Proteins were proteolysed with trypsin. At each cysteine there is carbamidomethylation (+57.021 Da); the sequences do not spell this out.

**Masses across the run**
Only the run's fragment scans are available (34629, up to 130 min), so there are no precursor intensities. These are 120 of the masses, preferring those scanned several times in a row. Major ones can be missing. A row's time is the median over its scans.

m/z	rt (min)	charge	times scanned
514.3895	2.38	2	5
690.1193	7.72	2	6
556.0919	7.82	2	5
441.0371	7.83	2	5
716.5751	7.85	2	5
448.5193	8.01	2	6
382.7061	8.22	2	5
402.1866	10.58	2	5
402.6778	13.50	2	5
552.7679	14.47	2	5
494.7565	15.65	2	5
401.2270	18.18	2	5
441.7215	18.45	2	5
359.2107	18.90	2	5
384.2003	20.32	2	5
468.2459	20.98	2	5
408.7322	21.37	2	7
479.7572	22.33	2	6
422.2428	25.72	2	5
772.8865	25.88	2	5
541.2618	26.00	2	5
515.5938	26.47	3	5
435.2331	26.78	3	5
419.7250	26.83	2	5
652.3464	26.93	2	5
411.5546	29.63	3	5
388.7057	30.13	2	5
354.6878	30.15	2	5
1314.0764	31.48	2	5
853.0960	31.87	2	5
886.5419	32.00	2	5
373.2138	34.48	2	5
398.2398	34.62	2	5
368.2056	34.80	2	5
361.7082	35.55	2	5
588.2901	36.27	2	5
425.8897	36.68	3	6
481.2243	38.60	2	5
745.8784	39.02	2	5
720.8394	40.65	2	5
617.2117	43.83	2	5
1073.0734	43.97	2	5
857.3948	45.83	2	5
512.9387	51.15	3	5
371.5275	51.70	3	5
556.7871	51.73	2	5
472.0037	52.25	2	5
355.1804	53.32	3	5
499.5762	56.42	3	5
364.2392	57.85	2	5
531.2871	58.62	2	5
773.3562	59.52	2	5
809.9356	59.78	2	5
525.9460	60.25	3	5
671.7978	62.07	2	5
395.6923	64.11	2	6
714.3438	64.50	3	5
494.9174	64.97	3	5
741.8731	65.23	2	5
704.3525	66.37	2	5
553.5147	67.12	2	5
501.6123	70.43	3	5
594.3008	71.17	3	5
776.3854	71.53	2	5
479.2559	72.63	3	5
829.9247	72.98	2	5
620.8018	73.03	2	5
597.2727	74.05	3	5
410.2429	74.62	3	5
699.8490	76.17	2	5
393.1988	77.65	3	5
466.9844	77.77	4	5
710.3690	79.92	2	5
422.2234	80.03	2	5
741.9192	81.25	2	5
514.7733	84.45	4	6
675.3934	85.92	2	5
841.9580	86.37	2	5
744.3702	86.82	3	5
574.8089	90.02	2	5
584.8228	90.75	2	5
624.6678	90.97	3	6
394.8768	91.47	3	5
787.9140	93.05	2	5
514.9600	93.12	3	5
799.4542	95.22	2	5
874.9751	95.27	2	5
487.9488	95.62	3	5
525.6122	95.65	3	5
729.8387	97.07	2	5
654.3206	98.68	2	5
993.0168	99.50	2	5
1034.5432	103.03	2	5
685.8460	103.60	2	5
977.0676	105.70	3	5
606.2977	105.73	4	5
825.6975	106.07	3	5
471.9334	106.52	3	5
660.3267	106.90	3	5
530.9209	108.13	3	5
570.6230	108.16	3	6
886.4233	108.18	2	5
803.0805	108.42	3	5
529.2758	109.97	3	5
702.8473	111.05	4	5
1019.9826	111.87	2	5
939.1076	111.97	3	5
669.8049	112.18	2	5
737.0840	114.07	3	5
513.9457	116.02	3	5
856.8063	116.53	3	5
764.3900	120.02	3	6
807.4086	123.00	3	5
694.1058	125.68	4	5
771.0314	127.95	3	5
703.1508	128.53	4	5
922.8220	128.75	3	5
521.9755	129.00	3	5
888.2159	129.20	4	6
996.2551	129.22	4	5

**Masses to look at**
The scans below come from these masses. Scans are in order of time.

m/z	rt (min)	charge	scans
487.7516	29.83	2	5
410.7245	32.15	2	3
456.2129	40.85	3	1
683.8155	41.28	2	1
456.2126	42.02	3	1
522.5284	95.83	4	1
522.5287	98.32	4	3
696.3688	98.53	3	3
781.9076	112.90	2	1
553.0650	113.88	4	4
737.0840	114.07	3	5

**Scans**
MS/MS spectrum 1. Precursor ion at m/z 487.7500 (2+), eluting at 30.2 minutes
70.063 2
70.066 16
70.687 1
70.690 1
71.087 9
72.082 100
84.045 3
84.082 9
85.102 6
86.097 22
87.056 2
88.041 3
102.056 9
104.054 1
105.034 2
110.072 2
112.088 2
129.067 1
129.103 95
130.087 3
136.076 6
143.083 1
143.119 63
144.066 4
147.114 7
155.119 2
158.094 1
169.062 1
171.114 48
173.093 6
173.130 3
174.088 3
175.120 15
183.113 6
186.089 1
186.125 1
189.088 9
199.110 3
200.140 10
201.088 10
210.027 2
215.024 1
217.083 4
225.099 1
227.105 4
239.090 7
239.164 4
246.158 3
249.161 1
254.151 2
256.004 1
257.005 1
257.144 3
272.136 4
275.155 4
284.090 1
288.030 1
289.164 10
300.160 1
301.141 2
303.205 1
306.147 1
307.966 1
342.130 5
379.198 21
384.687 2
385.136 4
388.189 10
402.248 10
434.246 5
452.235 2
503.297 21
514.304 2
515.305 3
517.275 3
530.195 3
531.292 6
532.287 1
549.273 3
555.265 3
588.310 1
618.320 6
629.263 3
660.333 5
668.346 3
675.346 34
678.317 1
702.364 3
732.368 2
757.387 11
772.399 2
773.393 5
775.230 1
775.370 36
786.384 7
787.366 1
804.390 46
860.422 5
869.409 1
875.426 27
Putative peptide: VAEGDTLNR - very strong
Ion assignments: immonium V (72.082) | a2 (143.119) | b2 (171.114) | y7 (804.390) | y6 (675.346) | y8 (875.426) | immonium L/I (86.097) | y4 (503.297) | y1 (175.120) | y2 (289.164) | y3 (402.248) | internal-AE (201.088) | internal-DT-CO (189.088) | immonium E (102.056) | y7-H2O (786.384) | internal-AE-CO (173.093) | y5 (618.320) | internal-DT (217.083) | y2-NH3 (272.136) | immonium D (88.041) | immonium E-H2O (84.045) | immonium N (87.056) | immonium R-NH3 (112.088) | y7-NH3 (787.366) | b3 (300.160) | y1-NH3 (158.094)

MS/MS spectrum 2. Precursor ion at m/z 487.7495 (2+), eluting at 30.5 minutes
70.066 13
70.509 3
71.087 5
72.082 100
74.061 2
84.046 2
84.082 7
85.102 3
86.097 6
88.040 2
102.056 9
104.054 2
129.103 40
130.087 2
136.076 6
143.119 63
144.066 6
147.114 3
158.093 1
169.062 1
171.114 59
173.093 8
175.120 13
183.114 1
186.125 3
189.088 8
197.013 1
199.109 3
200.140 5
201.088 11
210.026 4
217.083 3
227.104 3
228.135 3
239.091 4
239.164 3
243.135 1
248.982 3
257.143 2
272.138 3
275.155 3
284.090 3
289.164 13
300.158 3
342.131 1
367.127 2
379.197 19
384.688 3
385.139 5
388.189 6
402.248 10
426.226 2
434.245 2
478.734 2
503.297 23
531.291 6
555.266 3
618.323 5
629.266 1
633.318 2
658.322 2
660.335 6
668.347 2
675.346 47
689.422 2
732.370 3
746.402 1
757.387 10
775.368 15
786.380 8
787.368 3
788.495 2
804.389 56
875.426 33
Same precursor as scan 1 and at about the same time. The peaks in common include that scan's y1, y2, y3, y4, y5, y6, y7 and y8.
Putative peptide: VAEGDTLNR - very strong
Ion assignments: immonium V (72.082) | a2 (143.119) | b2 (171.114) | y7 (804.389) | y6 (675.346) | y8 (875.426) | y4 (503.297) | y1 (175.120) | y2 (289.164) | internal-AE (201.088) | y3 (402.248) | immonium E (102.056) | internal-DT-CO (189.088) | y7-H2O (786.380) | internal-AE-CO (173.093) | immonium L/I (86.097) | y5 (618.323) | internal-LN-CO (200.140) | b3 (300.158) | y7-NH3 (787.368) | internal-LN (228.135) | y2-NH3 (272.138) | internal-DT (217.083) | immonium E-H2O (84.046) | y6-NH3 (658.322) | immonium D (88.040) | immonium T (74.061) | y1-NH3 (158.093)

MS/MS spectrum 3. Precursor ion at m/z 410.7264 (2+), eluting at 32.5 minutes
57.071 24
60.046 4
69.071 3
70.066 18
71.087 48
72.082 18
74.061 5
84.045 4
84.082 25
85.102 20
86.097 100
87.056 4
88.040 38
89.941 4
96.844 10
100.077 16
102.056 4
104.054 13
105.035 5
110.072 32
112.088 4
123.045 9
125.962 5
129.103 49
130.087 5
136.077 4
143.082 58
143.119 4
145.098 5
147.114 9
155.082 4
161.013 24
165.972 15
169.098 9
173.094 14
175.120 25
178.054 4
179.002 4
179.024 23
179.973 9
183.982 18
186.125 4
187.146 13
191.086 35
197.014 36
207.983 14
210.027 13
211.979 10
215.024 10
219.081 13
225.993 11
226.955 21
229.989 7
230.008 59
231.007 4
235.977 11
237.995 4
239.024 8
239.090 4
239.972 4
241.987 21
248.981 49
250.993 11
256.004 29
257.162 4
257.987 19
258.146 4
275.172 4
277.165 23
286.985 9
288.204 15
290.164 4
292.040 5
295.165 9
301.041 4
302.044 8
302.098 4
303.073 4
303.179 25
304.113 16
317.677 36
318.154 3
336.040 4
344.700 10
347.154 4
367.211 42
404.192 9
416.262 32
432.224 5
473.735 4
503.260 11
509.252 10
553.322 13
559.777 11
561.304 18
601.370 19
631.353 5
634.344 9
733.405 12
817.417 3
Putative peptide: no peptide assigned

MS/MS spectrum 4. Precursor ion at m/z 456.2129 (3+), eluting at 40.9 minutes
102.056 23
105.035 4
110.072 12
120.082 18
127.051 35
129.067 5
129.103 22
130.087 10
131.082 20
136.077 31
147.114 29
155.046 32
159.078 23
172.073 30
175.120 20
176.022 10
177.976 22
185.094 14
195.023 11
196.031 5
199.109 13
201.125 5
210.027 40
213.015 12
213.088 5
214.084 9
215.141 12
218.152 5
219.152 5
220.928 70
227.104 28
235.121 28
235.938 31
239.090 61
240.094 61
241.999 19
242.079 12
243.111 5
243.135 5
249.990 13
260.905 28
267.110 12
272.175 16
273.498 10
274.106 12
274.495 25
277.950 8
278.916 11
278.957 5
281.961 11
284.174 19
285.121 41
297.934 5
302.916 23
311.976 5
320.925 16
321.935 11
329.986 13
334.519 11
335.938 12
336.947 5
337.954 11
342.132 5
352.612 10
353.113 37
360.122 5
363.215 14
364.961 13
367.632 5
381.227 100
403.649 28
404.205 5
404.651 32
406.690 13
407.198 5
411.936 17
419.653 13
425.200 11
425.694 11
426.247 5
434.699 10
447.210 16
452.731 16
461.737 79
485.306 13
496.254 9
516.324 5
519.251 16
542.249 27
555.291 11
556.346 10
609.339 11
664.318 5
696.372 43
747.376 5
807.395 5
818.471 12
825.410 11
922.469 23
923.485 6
Putative peptide: GNSADPESLDPHK - very strong
Ion assignments: y3 (381.227) | y8++ (461.737) | y6 (696.372) | b2-NH3 (155.046) | b2 (172.073) | y1 (147.114) | internal-PESLD (542.249) | y8 (922.469) | immonium E (102.056) | y1-H2O (129.103) | y2 (284.174) | y9++ (519.251) | y8-H2O++ (452.731) | y3-H2O (363.215) | internal-SAD (274.106) | b3-NH3 (242.079) | immonium H (110.072) | y5 (609.339) | y7 (825.410) | y1-NH3 (130.087) | y4 (496.254) | internal-DPE (342.132) | y7-H2O++ (404.205)

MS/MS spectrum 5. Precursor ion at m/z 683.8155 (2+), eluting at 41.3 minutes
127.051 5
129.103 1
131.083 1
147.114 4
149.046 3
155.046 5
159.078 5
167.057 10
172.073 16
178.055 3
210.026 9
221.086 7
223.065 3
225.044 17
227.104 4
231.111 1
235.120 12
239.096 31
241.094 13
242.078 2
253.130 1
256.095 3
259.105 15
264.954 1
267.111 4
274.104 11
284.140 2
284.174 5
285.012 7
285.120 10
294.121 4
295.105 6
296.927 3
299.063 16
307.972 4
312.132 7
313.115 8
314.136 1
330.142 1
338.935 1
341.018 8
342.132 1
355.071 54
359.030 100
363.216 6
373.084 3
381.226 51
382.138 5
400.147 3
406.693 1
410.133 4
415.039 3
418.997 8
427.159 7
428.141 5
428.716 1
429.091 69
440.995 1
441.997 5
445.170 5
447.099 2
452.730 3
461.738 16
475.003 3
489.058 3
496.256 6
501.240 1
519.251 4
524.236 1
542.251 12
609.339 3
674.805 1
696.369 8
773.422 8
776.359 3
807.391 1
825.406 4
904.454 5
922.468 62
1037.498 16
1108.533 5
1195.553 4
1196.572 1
Same neutral mass as scan 4, at another charge and at about the same time. The peaks in common include that scan's y2, y3, y4, y5, y6, y8, y8++ and y9++.
Putative peptide: GNSADPESLDPHK - very strong
Ion assignments: y8 (922.468) | y3 (381.226) | b2 (172.073) | y9 (1037.498) | y8++ (461.738) | b3 (259.105) | b3-H2O (241.094) | internal-PESLD (542.251) | internal-SAD (274.104) | y6 (696.369) | b4-NH3 (313.115) | b4-H2O (312.132) | b5-H2O (427.159) | y3-H2O (363.216) | y4 (496.256) | y10 (1108.533) | y2 (284.174) | b5 (445.170) | b5-NH3 (428.141) | y8-H2O (904.454) | b2-NH3 (155.046) | y1 (147.114) | y9++ (519.251) | y5 (609.339) | internal-SAD-H2O (256.095) | y8-H2O++ (452.730) | b3-NH3 (242.078) | b4 (330.142) | a3 (231.111) | internal-PES (314.136) | internal-DPE (342.132) | y1-H2O (129.103)

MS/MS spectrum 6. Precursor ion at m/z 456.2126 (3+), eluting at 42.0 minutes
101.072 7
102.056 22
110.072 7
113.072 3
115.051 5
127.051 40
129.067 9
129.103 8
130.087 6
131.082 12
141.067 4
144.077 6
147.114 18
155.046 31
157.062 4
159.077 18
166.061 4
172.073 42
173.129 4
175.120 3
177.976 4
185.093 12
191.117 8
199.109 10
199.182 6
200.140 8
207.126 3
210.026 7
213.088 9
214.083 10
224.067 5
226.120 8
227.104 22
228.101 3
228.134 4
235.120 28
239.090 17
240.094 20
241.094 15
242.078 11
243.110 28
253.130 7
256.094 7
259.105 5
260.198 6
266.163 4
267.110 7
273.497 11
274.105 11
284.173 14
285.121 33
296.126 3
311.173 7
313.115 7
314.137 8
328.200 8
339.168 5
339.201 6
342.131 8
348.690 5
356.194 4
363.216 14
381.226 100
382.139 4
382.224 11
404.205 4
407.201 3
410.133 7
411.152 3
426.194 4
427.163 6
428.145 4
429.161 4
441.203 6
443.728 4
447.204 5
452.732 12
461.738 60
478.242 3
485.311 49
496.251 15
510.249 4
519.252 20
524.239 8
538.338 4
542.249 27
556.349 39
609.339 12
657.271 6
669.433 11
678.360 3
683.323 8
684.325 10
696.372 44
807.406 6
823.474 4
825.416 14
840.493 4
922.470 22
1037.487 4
The same neutral mass as scan 5, in a different charge state. The peaks in common include scan 5's y3, y4, y5, y6, y8, y8++, y9 and y9++.
Putative peptide: GNSADPESLDPHK - very strong
Ion assignments: y3 (381.226) | y8++ (461.738) | y6 (696.372) | b2 (172.073) | b2-NH3 (155.046) | internal-PH (235.120) | internal-PESLD (542.249) | immonium E (102.056) | y8 (922.470) | internal-PE (227.104) | y9++ (519.252) | y1 (147.114) | internal-SA (159.077) | b3-H2O (241.094) | y4 (496.251) | y2 (284.173) | y3-H2O (363.216) | y7 (825.416) | internal-DP-CO (185.093) | y5 (609.339) | y8-H2O++ (452.732) | internal-SA-CO (131.082) | b3-NH3 (242.078) | internal-SAD (274.105) | internal-PE-CO (199.109) | internal-DP (213.088) | y1-H2O (129.103) | y3++ (191.117) | internal-PES (314.137) | internal-DPE (342.131) | immonium H (110.072) | b4-NH3 (313.115) | internal-SAD-H2O (256.094) | y1-NH3 (130.087) | b5-H2O (427.163) | y7-H2O (807.406) | a2 (144.077) | y6++ (348.690) | b3 (259.105) | internal-SA-H2O (141.067) | y2-H2O (266.163) | y9 (1037.487) | y9-H2O++ (510.249) | internal-DPES (429.161) | b5-NH3 (428.145) | y7-H2O++ (404.205) | y4-H2O (478.242) | internal-PES-H2O (296.126) | internal-PH-CO (207.126) | y6-H2O (678.360)

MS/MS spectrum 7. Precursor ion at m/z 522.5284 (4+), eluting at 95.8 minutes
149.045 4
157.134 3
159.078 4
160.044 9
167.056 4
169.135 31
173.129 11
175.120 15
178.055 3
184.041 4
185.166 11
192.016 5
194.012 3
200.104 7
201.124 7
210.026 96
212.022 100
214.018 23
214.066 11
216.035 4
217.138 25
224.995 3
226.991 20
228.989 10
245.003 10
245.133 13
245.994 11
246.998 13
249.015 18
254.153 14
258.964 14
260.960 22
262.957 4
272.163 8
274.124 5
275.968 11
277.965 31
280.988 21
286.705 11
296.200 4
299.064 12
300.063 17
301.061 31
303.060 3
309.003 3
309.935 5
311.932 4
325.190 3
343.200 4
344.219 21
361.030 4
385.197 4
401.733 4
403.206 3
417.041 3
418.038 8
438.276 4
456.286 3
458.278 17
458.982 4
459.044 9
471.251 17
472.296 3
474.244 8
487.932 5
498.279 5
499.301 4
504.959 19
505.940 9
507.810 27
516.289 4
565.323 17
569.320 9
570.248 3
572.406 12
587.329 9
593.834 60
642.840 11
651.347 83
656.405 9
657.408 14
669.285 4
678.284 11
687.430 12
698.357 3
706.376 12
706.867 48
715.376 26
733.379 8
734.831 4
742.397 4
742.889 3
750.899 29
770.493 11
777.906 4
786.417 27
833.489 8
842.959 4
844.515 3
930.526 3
Putative peptide: LMASLAAQDGDVIDDKLRR - very strong
Ion assignments: y11++ (651.347) | y10++ (593.834) | y12-NH3++ (706.867) | y13++ (750.899) | y8++ (507.810) | b8 (786.417) | y12++ (715.376) | a2 (217.138) | y5++ (344.219) | y7++ (458.278) | y9++ (565.323) | y1 (175.120) | internal-ASL-H2O (254.153) | b2 (245.133) | y4 (572.406) | y12-H2O++ (706.376) | y5 (687.430) | y4++ (286.705) | y11-NH3++ (642.840) | b6 (587.329) | b6-H2O (569.320) | internal-ASL (272.163) | b5-H2O (498.279) | y6++ (401.733) | b5 (516.289) | b4-H2O (385.197) | y14-NH3++ (777.906) | internal-ASLA (343.200) | y8-NH3++ (499.301) | y15++ (842.959) | b4 (403.206)

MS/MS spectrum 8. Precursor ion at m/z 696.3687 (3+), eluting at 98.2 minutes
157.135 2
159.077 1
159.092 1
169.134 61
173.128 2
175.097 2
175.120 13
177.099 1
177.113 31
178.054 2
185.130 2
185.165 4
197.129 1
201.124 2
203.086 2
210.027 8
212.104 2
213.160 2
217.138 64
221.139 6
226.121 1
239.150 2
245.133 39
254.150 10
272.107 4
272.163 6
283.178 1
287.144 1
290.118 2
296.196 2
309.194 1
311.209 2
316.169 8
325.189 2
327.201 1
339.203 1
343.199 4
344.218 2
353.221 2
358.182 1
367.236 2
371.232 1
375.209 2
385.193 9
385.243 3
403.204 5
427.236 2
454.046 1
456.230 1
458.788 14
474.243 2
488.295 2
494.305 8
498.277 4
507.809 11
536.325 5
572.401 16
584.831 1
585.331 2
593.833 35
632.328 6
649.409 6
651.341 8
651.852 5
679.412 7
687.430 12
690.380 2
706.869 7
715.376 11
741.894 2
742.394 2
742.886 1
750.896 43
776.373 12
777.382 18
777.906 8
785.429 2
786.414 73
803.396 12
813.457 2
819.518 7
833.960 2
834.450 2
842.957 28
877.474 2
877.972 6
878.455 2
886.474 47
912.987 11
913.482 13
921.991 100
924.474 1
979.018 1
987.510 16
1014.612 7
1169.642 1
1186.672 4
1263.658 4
The same neutral mass as scan 7, at another charge, but 2 min later. Shared peaks include scan 7's y5, y5++, y8++, y10++, y11++, y12++, y13++ and y15++.
Putative peptide: LMASLAAQDGDVIDDKLRR - very strong
Ion assignments: y17++ (921.991) | b8 (786.414) | a2 (217.138) | y16++ (886.474) | y13++ (750.896) | b2 (245.133) | y10++ (593.833) | y15++ (842.957) | y4 (572.401) | y18++ (987.510) | y17-NH3++ (913.482) | y1 (175.120) | y5 (687.430) | y12++ (715.376) | y8++ (507.809) | y17-H2O++ (912.987) | internal-ASL-H2O (254.150) | b4-H2O (385.193) | y11++ (651.341) | y14-NH3++ (777.906) | b3 (316.169) | y12-NH3++ (706.869) | y8 (1014.612) | internal-ASL (272.163) | b4 (403.204) | internal-ASLA (343.199) | b5-H2O (498.277) | internal-VI-CO (185.165) | internal-MAS-H2O (272.107) | y5++ (344.218) | internal-SL-CO (173.128) | internal-MAS (290.118) | y13-H2O++ M+1 (742.394) | internal-VI (213.160) | internal-MA (203.086) | y16-H2O++ (877.474) | internal-LA (185.130) | y13-H2O++ (741.894) | internal-SL (201.124) | y15-NH3++ (834.450) | y10-H2O++ M+1 (585.331) | y6-NH3 (785.429) | a4 (375.209) | internal-LA-CO (157.135) | y10-NH3 (1169.642) | internal-AS (159.077) | y10-H2O++ (584.831)

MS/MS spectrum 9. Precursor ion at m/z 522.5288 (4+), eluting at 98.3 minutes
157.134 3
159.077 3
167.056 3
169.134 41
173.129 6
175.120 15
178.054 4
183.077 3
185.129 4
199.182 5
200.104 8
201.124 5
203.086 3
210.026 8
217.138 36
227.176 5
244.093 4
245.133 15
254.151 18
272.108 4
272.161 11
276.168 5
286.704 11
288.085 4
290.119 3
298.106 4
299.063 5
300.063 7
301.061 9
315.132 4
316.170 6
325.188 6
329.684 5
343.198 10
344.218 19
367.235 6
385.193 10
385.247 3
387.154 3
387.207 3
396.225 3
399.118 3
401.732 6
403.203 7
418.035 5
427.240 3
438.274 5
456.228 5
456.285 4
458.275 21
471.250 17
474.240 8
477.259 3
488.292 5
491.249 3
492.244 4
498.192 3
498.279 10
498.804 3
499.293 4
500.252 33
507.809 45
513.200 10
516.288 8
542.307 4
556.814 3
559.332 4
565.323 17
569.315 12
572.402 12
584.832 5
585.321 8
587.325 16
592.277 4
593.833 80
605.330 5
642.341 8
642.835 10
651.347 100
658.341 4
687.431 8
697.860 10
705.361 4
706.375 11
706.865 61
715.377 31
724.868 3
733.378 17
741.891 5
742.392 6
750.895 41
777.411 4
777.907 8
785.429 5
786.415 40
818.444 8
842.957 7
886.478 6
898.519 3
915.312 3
The same precursor as scan 7, but 2 min later. Recurring here: scan 7's y7++, y8++, y9++, y10++, y11++, y12++, y13++ and y15++.
Putative peptide: LMASLAAQDGDVIDDKLRR - very strong
Ion assignments: y11++ (651.347) | y10++ (593.833) | y12-NH3++ (706.865) | y8++ (507.809) | y13++ (750.895) | b8 (786.415) | a2 (217.138) | y12++ (715.377) | y7++ (458.275) | y5++ (344.218) | internal-ASL-H2O (254.151) | y9++ (565.323) | b6 (587.325) | y1 (175.120) | b2 (245.133) | b6-H2O (569.315) | y4 (572.402) | y4++ (286.704) | y12-H2O++ (706.375) | internal-ASL (272.161) | b4-H2O (385.193) | b5-H2O (498.279) | internal-ASLA (343.198) | y11-NH3++ (642.835) | y14-NH3++ (777.907) | b5 (516.288) | y5 (687.431) | internal-AQ (200.104) | y11-H2O++ (642.341) | y10-NH3++ (585.321) | b4 (403.203) | y15++ (842.957) | y6++ (401.732) | internal-SL-CO (173.129) | y16++ (886.478) | b3 (316.170) | y13-H2O++ M+1 (742.392) | y10-H2O++ (584.832) | a5 (488.292) | internal-SL (201.124) | y13-H2O++ (741.891) | y6-NH3 (785.429) | internal-LA (185.129) | internal-QD (244.093) | a6 (559.332) | internal-MAS-H2O (272.108) | y14-H2O++ (777.411) | internal-AQD (315.132) | internal-DGD (288.085) | y8-NH3++ (499.293) | y7-NH3 (898.519) | internal-MAS (290.119) | internal-MA (203.086) | internal-LA-CO (157.134) | y9-NH3++ (556.814) | internal-AS (159.077) | y10+++ (396.225) | internal-DGDV (387.154) | y8-H2O++ (498.804)

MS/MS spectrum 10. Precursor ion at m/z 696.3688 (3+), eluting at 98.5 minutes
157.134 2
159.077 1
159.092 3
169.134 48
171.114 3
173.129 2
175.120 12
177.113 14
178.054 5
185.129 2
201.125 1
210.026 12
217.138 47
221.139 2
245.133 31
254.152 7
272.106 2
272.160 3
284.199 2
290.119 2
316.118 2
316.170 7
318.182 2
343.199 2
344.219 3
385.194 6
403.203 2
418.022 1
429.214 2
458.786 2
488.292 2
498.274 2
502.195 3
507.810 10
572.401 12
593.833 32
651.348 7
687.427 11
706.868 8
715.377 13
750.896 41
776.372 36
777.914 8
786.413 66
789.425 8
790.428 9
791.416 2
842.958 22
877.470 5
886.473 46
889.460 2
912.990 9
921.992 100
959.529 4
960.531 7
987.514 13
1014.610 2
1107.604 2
Same neutral mass as scan 7, in a different charge state, but 3 min later. The peaks in common include scan 7's y5, y5++, y8++, y10++, y11++, y12++, y13++ and y15++.
Putative peptide: LMASLAAQDGDVIDDKLRR - very strong
Ion assignments: y17++ (921.992) | a2 (217.138) | y16++ (886.473) | y13++ (750.896) | y10++ (593.833) | b2 (245.133) | y15++ (842.958) | y12++ (715.377) | y18++ (987.514) | y1 (175.120) | y4 (572.401) | y5 (687.427) | y8++ (507.810) | y17-H2O++ (912.990) | y12-NH3++ (706.868) | y11++ (651.348) | b3 (316.170) | internal-ASL-H2O (254.152) | b4-H2O (385.194) | y16-H2O++ (877.470) | internal-ASL (272.160) | y5++ (344.219) | y8 (1014.610) | internal-MAS-H2O (272.106) | internal-LA (185.129) | internal-SL-CO (173.129) | b4 (403.203) | internal-LA-CO (157.134) | internal-ASLA (343.199) | internal-MAS (290.119) | b5-H2O (498.274) | internal-AS (159.077) | internal-SL (201.125)
Probable second peptide in the scan: VALFGLGGSGIATAR [z=2] - b2 (171.114) | b3 (284.199) | b5 (488.292) | y9 (789.425) | y11 (959.529)

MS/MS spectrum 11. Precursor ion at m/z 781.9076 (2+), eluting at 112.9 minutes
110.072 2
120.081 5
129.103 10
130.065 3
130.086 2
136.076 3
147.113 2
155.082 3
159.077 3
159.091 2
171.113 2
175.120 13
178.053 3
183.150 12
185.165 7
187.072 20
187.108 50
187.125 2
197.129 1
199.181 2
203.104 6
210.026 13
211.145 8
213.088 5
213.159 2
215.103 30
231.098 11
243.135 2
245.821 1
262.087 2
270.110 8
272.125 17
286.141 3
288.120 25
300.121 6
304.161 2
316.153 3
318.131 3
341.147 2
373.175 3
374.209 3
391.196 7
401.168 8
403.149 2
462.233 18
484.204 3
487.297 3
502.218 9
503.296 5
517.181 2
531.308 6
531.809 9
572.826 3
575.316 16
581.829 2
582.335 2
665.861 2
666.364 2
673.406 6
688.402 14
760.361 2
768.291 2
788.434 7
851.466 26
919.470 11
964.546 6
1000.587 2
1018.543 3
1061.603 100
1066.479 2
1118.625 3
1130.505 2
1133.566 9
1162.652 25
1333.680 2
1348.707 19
Putative peptide: DVGETPIYLIASER - very strong
Ion assignments: y9 (1061.603) | a2 (187.108) | b2 (215.103) | y7 (851.466) | y10 (1162.652) | internal-GET (288.120) | internal-GE (187.072) | y12 (1348.707) | y4 (462.233) | b3 (272.125) | y5 (575.316) | y6 (688.402) | y1 (175.120) | internal-PI-CO (183.150) | b5 (502.218) | b4 (401.168) | internal-PI (211.145) | internal-GET-H2O (270.110) | y3 (391.196) | y8 (964.546) | y9++ (531.308) | internal-PIY (374.209) | y10-H2O++ (572.826) | immonium Y (136.076) | a4 (373.175) | internal-AS (159.077) | b5-H2O (484.204) | internal-PIYL (487.297) | internal-VGE (286.141) | y10++ M+1 (582.335) | y10++ (581.829) | y12-H2O++ M+1 (666.364) | y12-H2O++ (665.861) | y2 (304.161)
Probable second peptide in the scan: TESIDVMDAVGSAIR [z=2] - b2 (231.098) | b3 (318.131) | y5 (503.296) | y7 (673.406) | y8 (788.434) | y9 (919.470) | y10 (1018.543) | y11 (1133.566) | y13 (1333.680)

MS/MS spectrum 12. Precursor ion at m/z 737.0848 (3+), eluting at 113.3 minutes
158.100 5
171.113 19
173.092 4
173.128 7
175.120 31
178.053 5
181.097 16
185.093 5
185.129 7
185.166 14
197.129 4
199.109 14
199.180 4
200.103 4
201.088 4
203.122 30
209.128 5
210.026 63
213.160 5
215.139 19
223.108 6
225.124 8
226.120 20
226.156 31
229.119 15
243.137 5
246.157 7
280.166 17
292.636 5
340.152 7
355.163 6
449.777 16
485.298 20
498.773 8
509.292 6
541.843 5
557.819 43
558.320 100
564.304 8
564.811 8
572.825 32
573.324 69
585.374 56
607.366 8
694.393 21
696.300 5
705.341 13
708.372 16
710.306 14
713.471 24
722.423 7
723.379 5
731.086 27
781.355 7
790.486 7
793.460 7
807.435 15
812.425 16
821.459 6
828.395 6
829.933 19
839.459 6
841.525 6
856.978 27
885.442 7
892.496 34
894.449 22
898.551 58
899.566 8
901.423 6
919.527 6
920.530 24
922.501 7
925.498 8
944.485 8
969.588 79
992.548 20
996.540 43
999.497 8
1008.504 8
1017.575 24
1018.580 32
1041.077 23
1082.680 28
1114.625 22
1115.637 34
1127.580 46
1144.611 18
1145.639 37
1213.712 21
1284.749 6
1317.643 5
Putative peptide: KPTVAAEDLAMIAGQKPVITR - very strong
Ion assignments: y9 (969.588) | y8 (898.551) | y5 (585.374) | b11 (1127.580) | b10 (996.540) | y17++ (892.496) | b2 (226.156) | y1 (175.120) | y10 (1082.680) | y16++ (856.978) | p-H2O+++ (731.086) | y6 (713.471) | y20++ (1041.077) | y11 (1213.712) | y20+++ (694.393) | y9++ (485.298) | y19++ (992.548) | y8++ (449.777) | b8 (812.425) | y11++ (607.366) | b9 (925.498) | b10++ (498.773) | y12 (1284.749) | y15++ (821.459) | y7 (841.525) | y10++ (541.843) | b2-NH3 (209.128)

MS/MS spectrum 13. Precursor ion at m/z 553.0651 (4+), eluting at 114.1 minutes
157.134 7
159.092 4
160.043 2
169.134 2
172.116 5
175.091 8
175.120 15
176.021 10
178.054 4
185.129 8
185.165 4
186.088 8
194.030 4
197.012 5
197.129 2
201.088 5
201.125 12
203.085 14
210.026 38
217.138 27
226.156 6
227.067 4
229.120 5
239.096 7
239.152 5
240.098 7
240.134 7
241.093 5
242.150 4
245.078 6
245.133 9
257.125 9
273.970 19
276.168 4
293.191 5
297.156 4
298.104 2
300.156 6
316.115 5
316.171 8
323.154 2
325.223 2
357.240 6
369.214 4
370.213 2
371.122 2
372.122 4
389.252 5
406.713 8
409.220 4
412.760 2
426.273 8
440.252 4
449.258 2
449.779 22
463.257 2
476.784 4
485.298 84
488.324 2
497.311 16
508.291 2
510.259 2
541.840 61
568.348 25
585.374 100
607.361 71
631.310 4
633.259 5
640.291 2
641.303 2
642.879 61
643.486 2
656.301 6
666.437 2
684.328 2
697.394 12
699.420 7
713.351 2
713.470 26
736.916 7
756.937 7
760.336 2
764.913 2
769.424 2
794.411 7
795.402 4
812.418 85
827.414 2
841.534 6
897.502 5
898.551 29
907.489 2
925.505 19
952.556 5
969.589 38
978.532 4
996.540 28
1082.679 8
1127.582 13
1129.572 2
Same neutral mass as scan 12, in a different charge state. Recurring here: scan 12's y7, y8, y8++, y9, y9++, y10, y10++ and y11++.
Putative peptide: KPTVAAEDLAMIAGQKPVITR - very strong
Ion assignments: y5 (585.374) | b8 (812.418) | y9++ (485.298) | y11++ (607.361) | y10++ (541.840) | y12++ (642.879) | y9 (969.589) | y8 (898.551) | b10 (996.540) | internal-MI-CO (217.138) | y6 (713.470) | b6 (568.348) | y8++ (449.779) | b9 (925.505) | b5 (497.311) | y1 (175.120) | internal-AM (203.085) | b11 (1127.582) | b7 (697.394) | internal-TV (201.125) | internal-MI (245.133) | internal-AGQ (257.125) | internal-LAM (316.171) | internal-LA (185.129) | internal-AM-CO (175.091) | internal-GQ (186.088) | y10 (1082.679) | b4 (426.273) | b8++ (406.713) | y14++ (756.937) | internal-LA-CO (157.134) | y13++ (699.420) | b8-H2O (794.411) | y7 (841.534) | internal-ED (245.078) | b2 (226.156) | y6++ (357.240) | internal-DLA (300.156) | internal-AE (201.088) | internal-AED (316.115) | internal-DL (229.120) | a9 (897.502) | y5++ (293.191) | y3 (389.252) | y9-NH3 (952.556) | internal-PTVA (369.214) | y2 (276.168) | b10-H2O (978.532) | internal-PTVAA (440.252) | internal-ED-H2O (227.067) | y9-NH3++ (476.784) | internal-VAA (242.150) | y4 (488.324) | b9-H2O (907.489) | internal-PV-CO (169.134) | internal-IAGQ (370.213) | b9++ (463.257) | internal-PV (197.129) | internal-KPV (325.223) | internal-AED-H2O (298.104)

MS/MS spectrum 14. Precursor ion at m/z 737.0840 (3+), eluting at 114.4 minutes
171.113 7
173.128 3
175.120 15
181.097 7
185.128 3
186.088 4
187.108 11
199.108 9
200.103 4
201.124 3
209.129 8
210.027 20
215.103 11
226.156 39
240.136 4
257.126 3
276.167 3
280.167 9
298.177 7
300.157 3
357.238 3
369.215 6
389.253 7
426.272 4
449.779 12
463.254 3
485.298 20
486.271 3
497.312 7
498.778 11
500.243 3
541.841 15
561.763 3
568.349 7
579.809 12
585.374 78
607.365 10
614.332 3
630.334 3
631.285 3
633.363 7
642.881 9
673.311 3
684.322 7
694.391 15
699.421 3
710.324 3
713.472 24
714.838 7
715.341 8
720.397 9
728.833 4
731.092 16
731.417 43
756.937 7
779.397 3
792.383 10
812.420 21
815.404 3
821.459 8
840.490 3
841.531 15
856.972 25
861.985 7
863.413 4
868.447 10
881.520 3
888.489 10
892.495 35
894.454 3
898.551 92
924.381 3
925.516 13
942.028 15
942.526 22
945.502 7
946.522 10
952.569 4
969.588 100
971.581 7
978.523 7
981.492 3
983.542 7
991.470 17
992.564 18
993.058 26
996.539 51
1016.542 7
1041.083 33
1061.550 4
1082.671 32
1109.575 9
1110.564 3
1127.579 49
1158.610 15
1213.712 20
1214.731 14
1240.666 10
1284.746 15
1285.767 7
The same neutral mass as scan 13, at another charge and at about the same time. The peaks in common include that scan's y9, y9++, y10, y10++, y11++, y12++, y13++ and y14++.
Putative peptide: KPTVAAEDLAMIAGQKPVITR - very strong
Ion assignments: y9 (969.588) | y8 (898.551) | y5 (585.374) | b10 (996.539) | b11 (1127.579) | p-NH3+++ (731.417) | b2 (226.156) | y17++ (892.495) | y20++ (1041.083) | y10 (1082.671) | y19++ M+1 (993.058) | y16++ (856.972) | y6 (713.472) | y18++ M+1 (942.526) | b8 (812.420) | y9++ (485.298) | y11 (1213.712) | y19++ (992.564) | p-H2O+++ (731.092) | y1 (175.120) | y10++ (541.841) | y12 (1284.746) | y20+++ (694.391) | y18++ (942.028) | y7 (841.531) | y8++ (449.779) | b10++ (498.778) | b12 (1240.666) | y11++ (607.365) | internal-PT (199.108) | b11-H2O (1109.575) | internal-PTV-H2O (280.167) | y12++ (642.881) | y15++ (821.459) | b2-NH3 (209.129) | y3 (389.253) | internal-PT-H2O (181.097) | internal-PTV (298.177) | y19-H2O++ (983.542) | b10-H2O (978.523) | b5 (497.312) | b6 (568.349) | y14++ (756.937) | internal-VA (171.113) | internal-PTVA (369.215) | b4 (426.272) | internal-GQ (186.088) | y9-NH3 (952.569) | y13++ (699.421) | internal-TV-CO (173.128) | y6++ (357.238) | y8-NH3 (881.520) | internal-AGQ (257.126) | b11-NH3 (1110.564) | internal-DLA (300.157) | internal-TV (201.124) | b9++ (463.254) | internal-LA (185.128) | y2 (276.167)

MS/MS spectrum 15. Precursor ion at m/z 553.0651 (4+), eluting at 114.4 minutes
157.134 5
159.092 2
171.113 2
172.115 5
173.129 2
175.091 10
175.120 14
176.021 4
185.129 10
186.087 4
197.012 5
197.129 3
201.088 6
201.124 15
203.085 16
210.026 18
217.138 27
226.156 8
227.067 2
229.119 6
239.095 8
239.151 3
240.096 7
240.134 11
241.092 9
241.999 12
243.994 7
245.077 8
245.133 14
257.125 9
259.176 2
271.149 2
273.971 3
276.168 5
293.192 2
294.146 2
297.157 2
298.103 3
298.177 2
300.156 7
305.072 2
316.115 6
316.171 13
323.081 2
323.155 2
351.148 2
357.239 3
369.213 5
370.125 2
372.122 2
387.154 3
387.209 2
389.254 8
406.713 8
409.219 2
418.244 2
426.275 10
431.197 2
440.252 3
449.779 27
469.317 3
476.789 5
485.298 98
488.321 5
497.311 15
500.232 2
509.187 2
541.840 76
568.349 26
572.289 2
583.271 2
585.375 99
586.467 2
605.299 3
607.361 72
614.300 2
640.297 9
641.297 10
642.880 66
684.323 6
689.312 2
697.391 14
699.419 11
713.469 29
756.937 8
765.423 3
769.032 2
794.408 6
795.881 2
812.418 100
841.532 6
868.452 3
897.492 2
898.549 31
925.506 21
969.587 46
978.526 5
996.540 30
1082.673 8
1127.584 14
Same precursor as scan 13 and at about the same time. The peaks in common include that scan's y9, y9++, y10, y10++, y11++, y12++, y13++ and y14++.
Putative peptide: KPTVAAEDLAMIAGQKPVITR - very strong
Ion assignments: b8 (812.418) | y5 (585.375) | y9++ (485.298) | y10++ (541.840) | y11++ (607.361) | y12++ (642.880) | y9 (969.587) | y8 (898.549) | b10 (996.540) | y6 (713.469) | internal-MI-CO (217.138) | y8++ (449.779) | b6 (568.349) | b9 (925.506) | internal-AM (203.085) | b5 (497.311) | internal-TV (201.124) | y1 (175.120) | b7 (697.391) | b11 (1127.584) | internal-MI (245.133) | internal-LAM (316.171) | y13++ (699.419) | internal-AM-CO (175.091) | b4 (426.275) | internal-LA (185.129) | internal-AGQ (257.125) | b8++ (406.713) | y14++ (756.937) | internal-ED (245.077) | y3 (389.254) | y10 (1082.673) | b2 (226.156) | internal-DLA (300.156) | internal-DL (229.119) | y7 (841.532) | b8-H2O (794.408) | internal-AE (201.088) | internal-AED (316.115) | internal-PTVA (369.213) | y2 (276.168) | internal-LA-CO (157.134) | y9-NH3++ (476.789) | b10-H2O (978.526) | y4 (488.321) | internal-GQ (186.087) | internal-AAED (387.154) | y6++ (357.239) | internal-PTVAA (440.252) | internal-AED-H2O (298.103) | internal-PV (197.129) | a5 (469.317) | internal-ED-H2O (227.067) | y5++ (293.192) | internal-DLAM (431.197) | internal-VA (171.113) | internal-AMIA (387.209) | internal-PTV (298.177) | internal-TV-CO (173.129)

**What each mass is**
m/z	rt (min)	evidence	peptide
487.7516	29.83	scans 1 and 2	VAEGDTLNR
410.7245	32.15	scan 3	unassigned
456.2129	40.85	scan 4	GNSADPESLDPHK
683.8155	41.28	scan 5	GNSADPESLDPHK
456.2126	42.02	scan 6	GNSADPESLDPHK
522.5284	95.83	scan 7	LMASLAAQDGDVIDDKLRR
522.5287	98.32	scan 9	LMASLAAQDGDVIDDKLRR
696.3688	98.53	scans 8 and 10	LMASLAAQDGDVIDDKLRR
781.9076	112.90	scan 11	DVGETPIYLIASER
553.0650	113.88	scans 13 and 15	KPTVAAEDLAMIAGQKPVITR
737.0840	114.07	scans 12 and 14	KPTVAAEDLAMIAGQKPVITR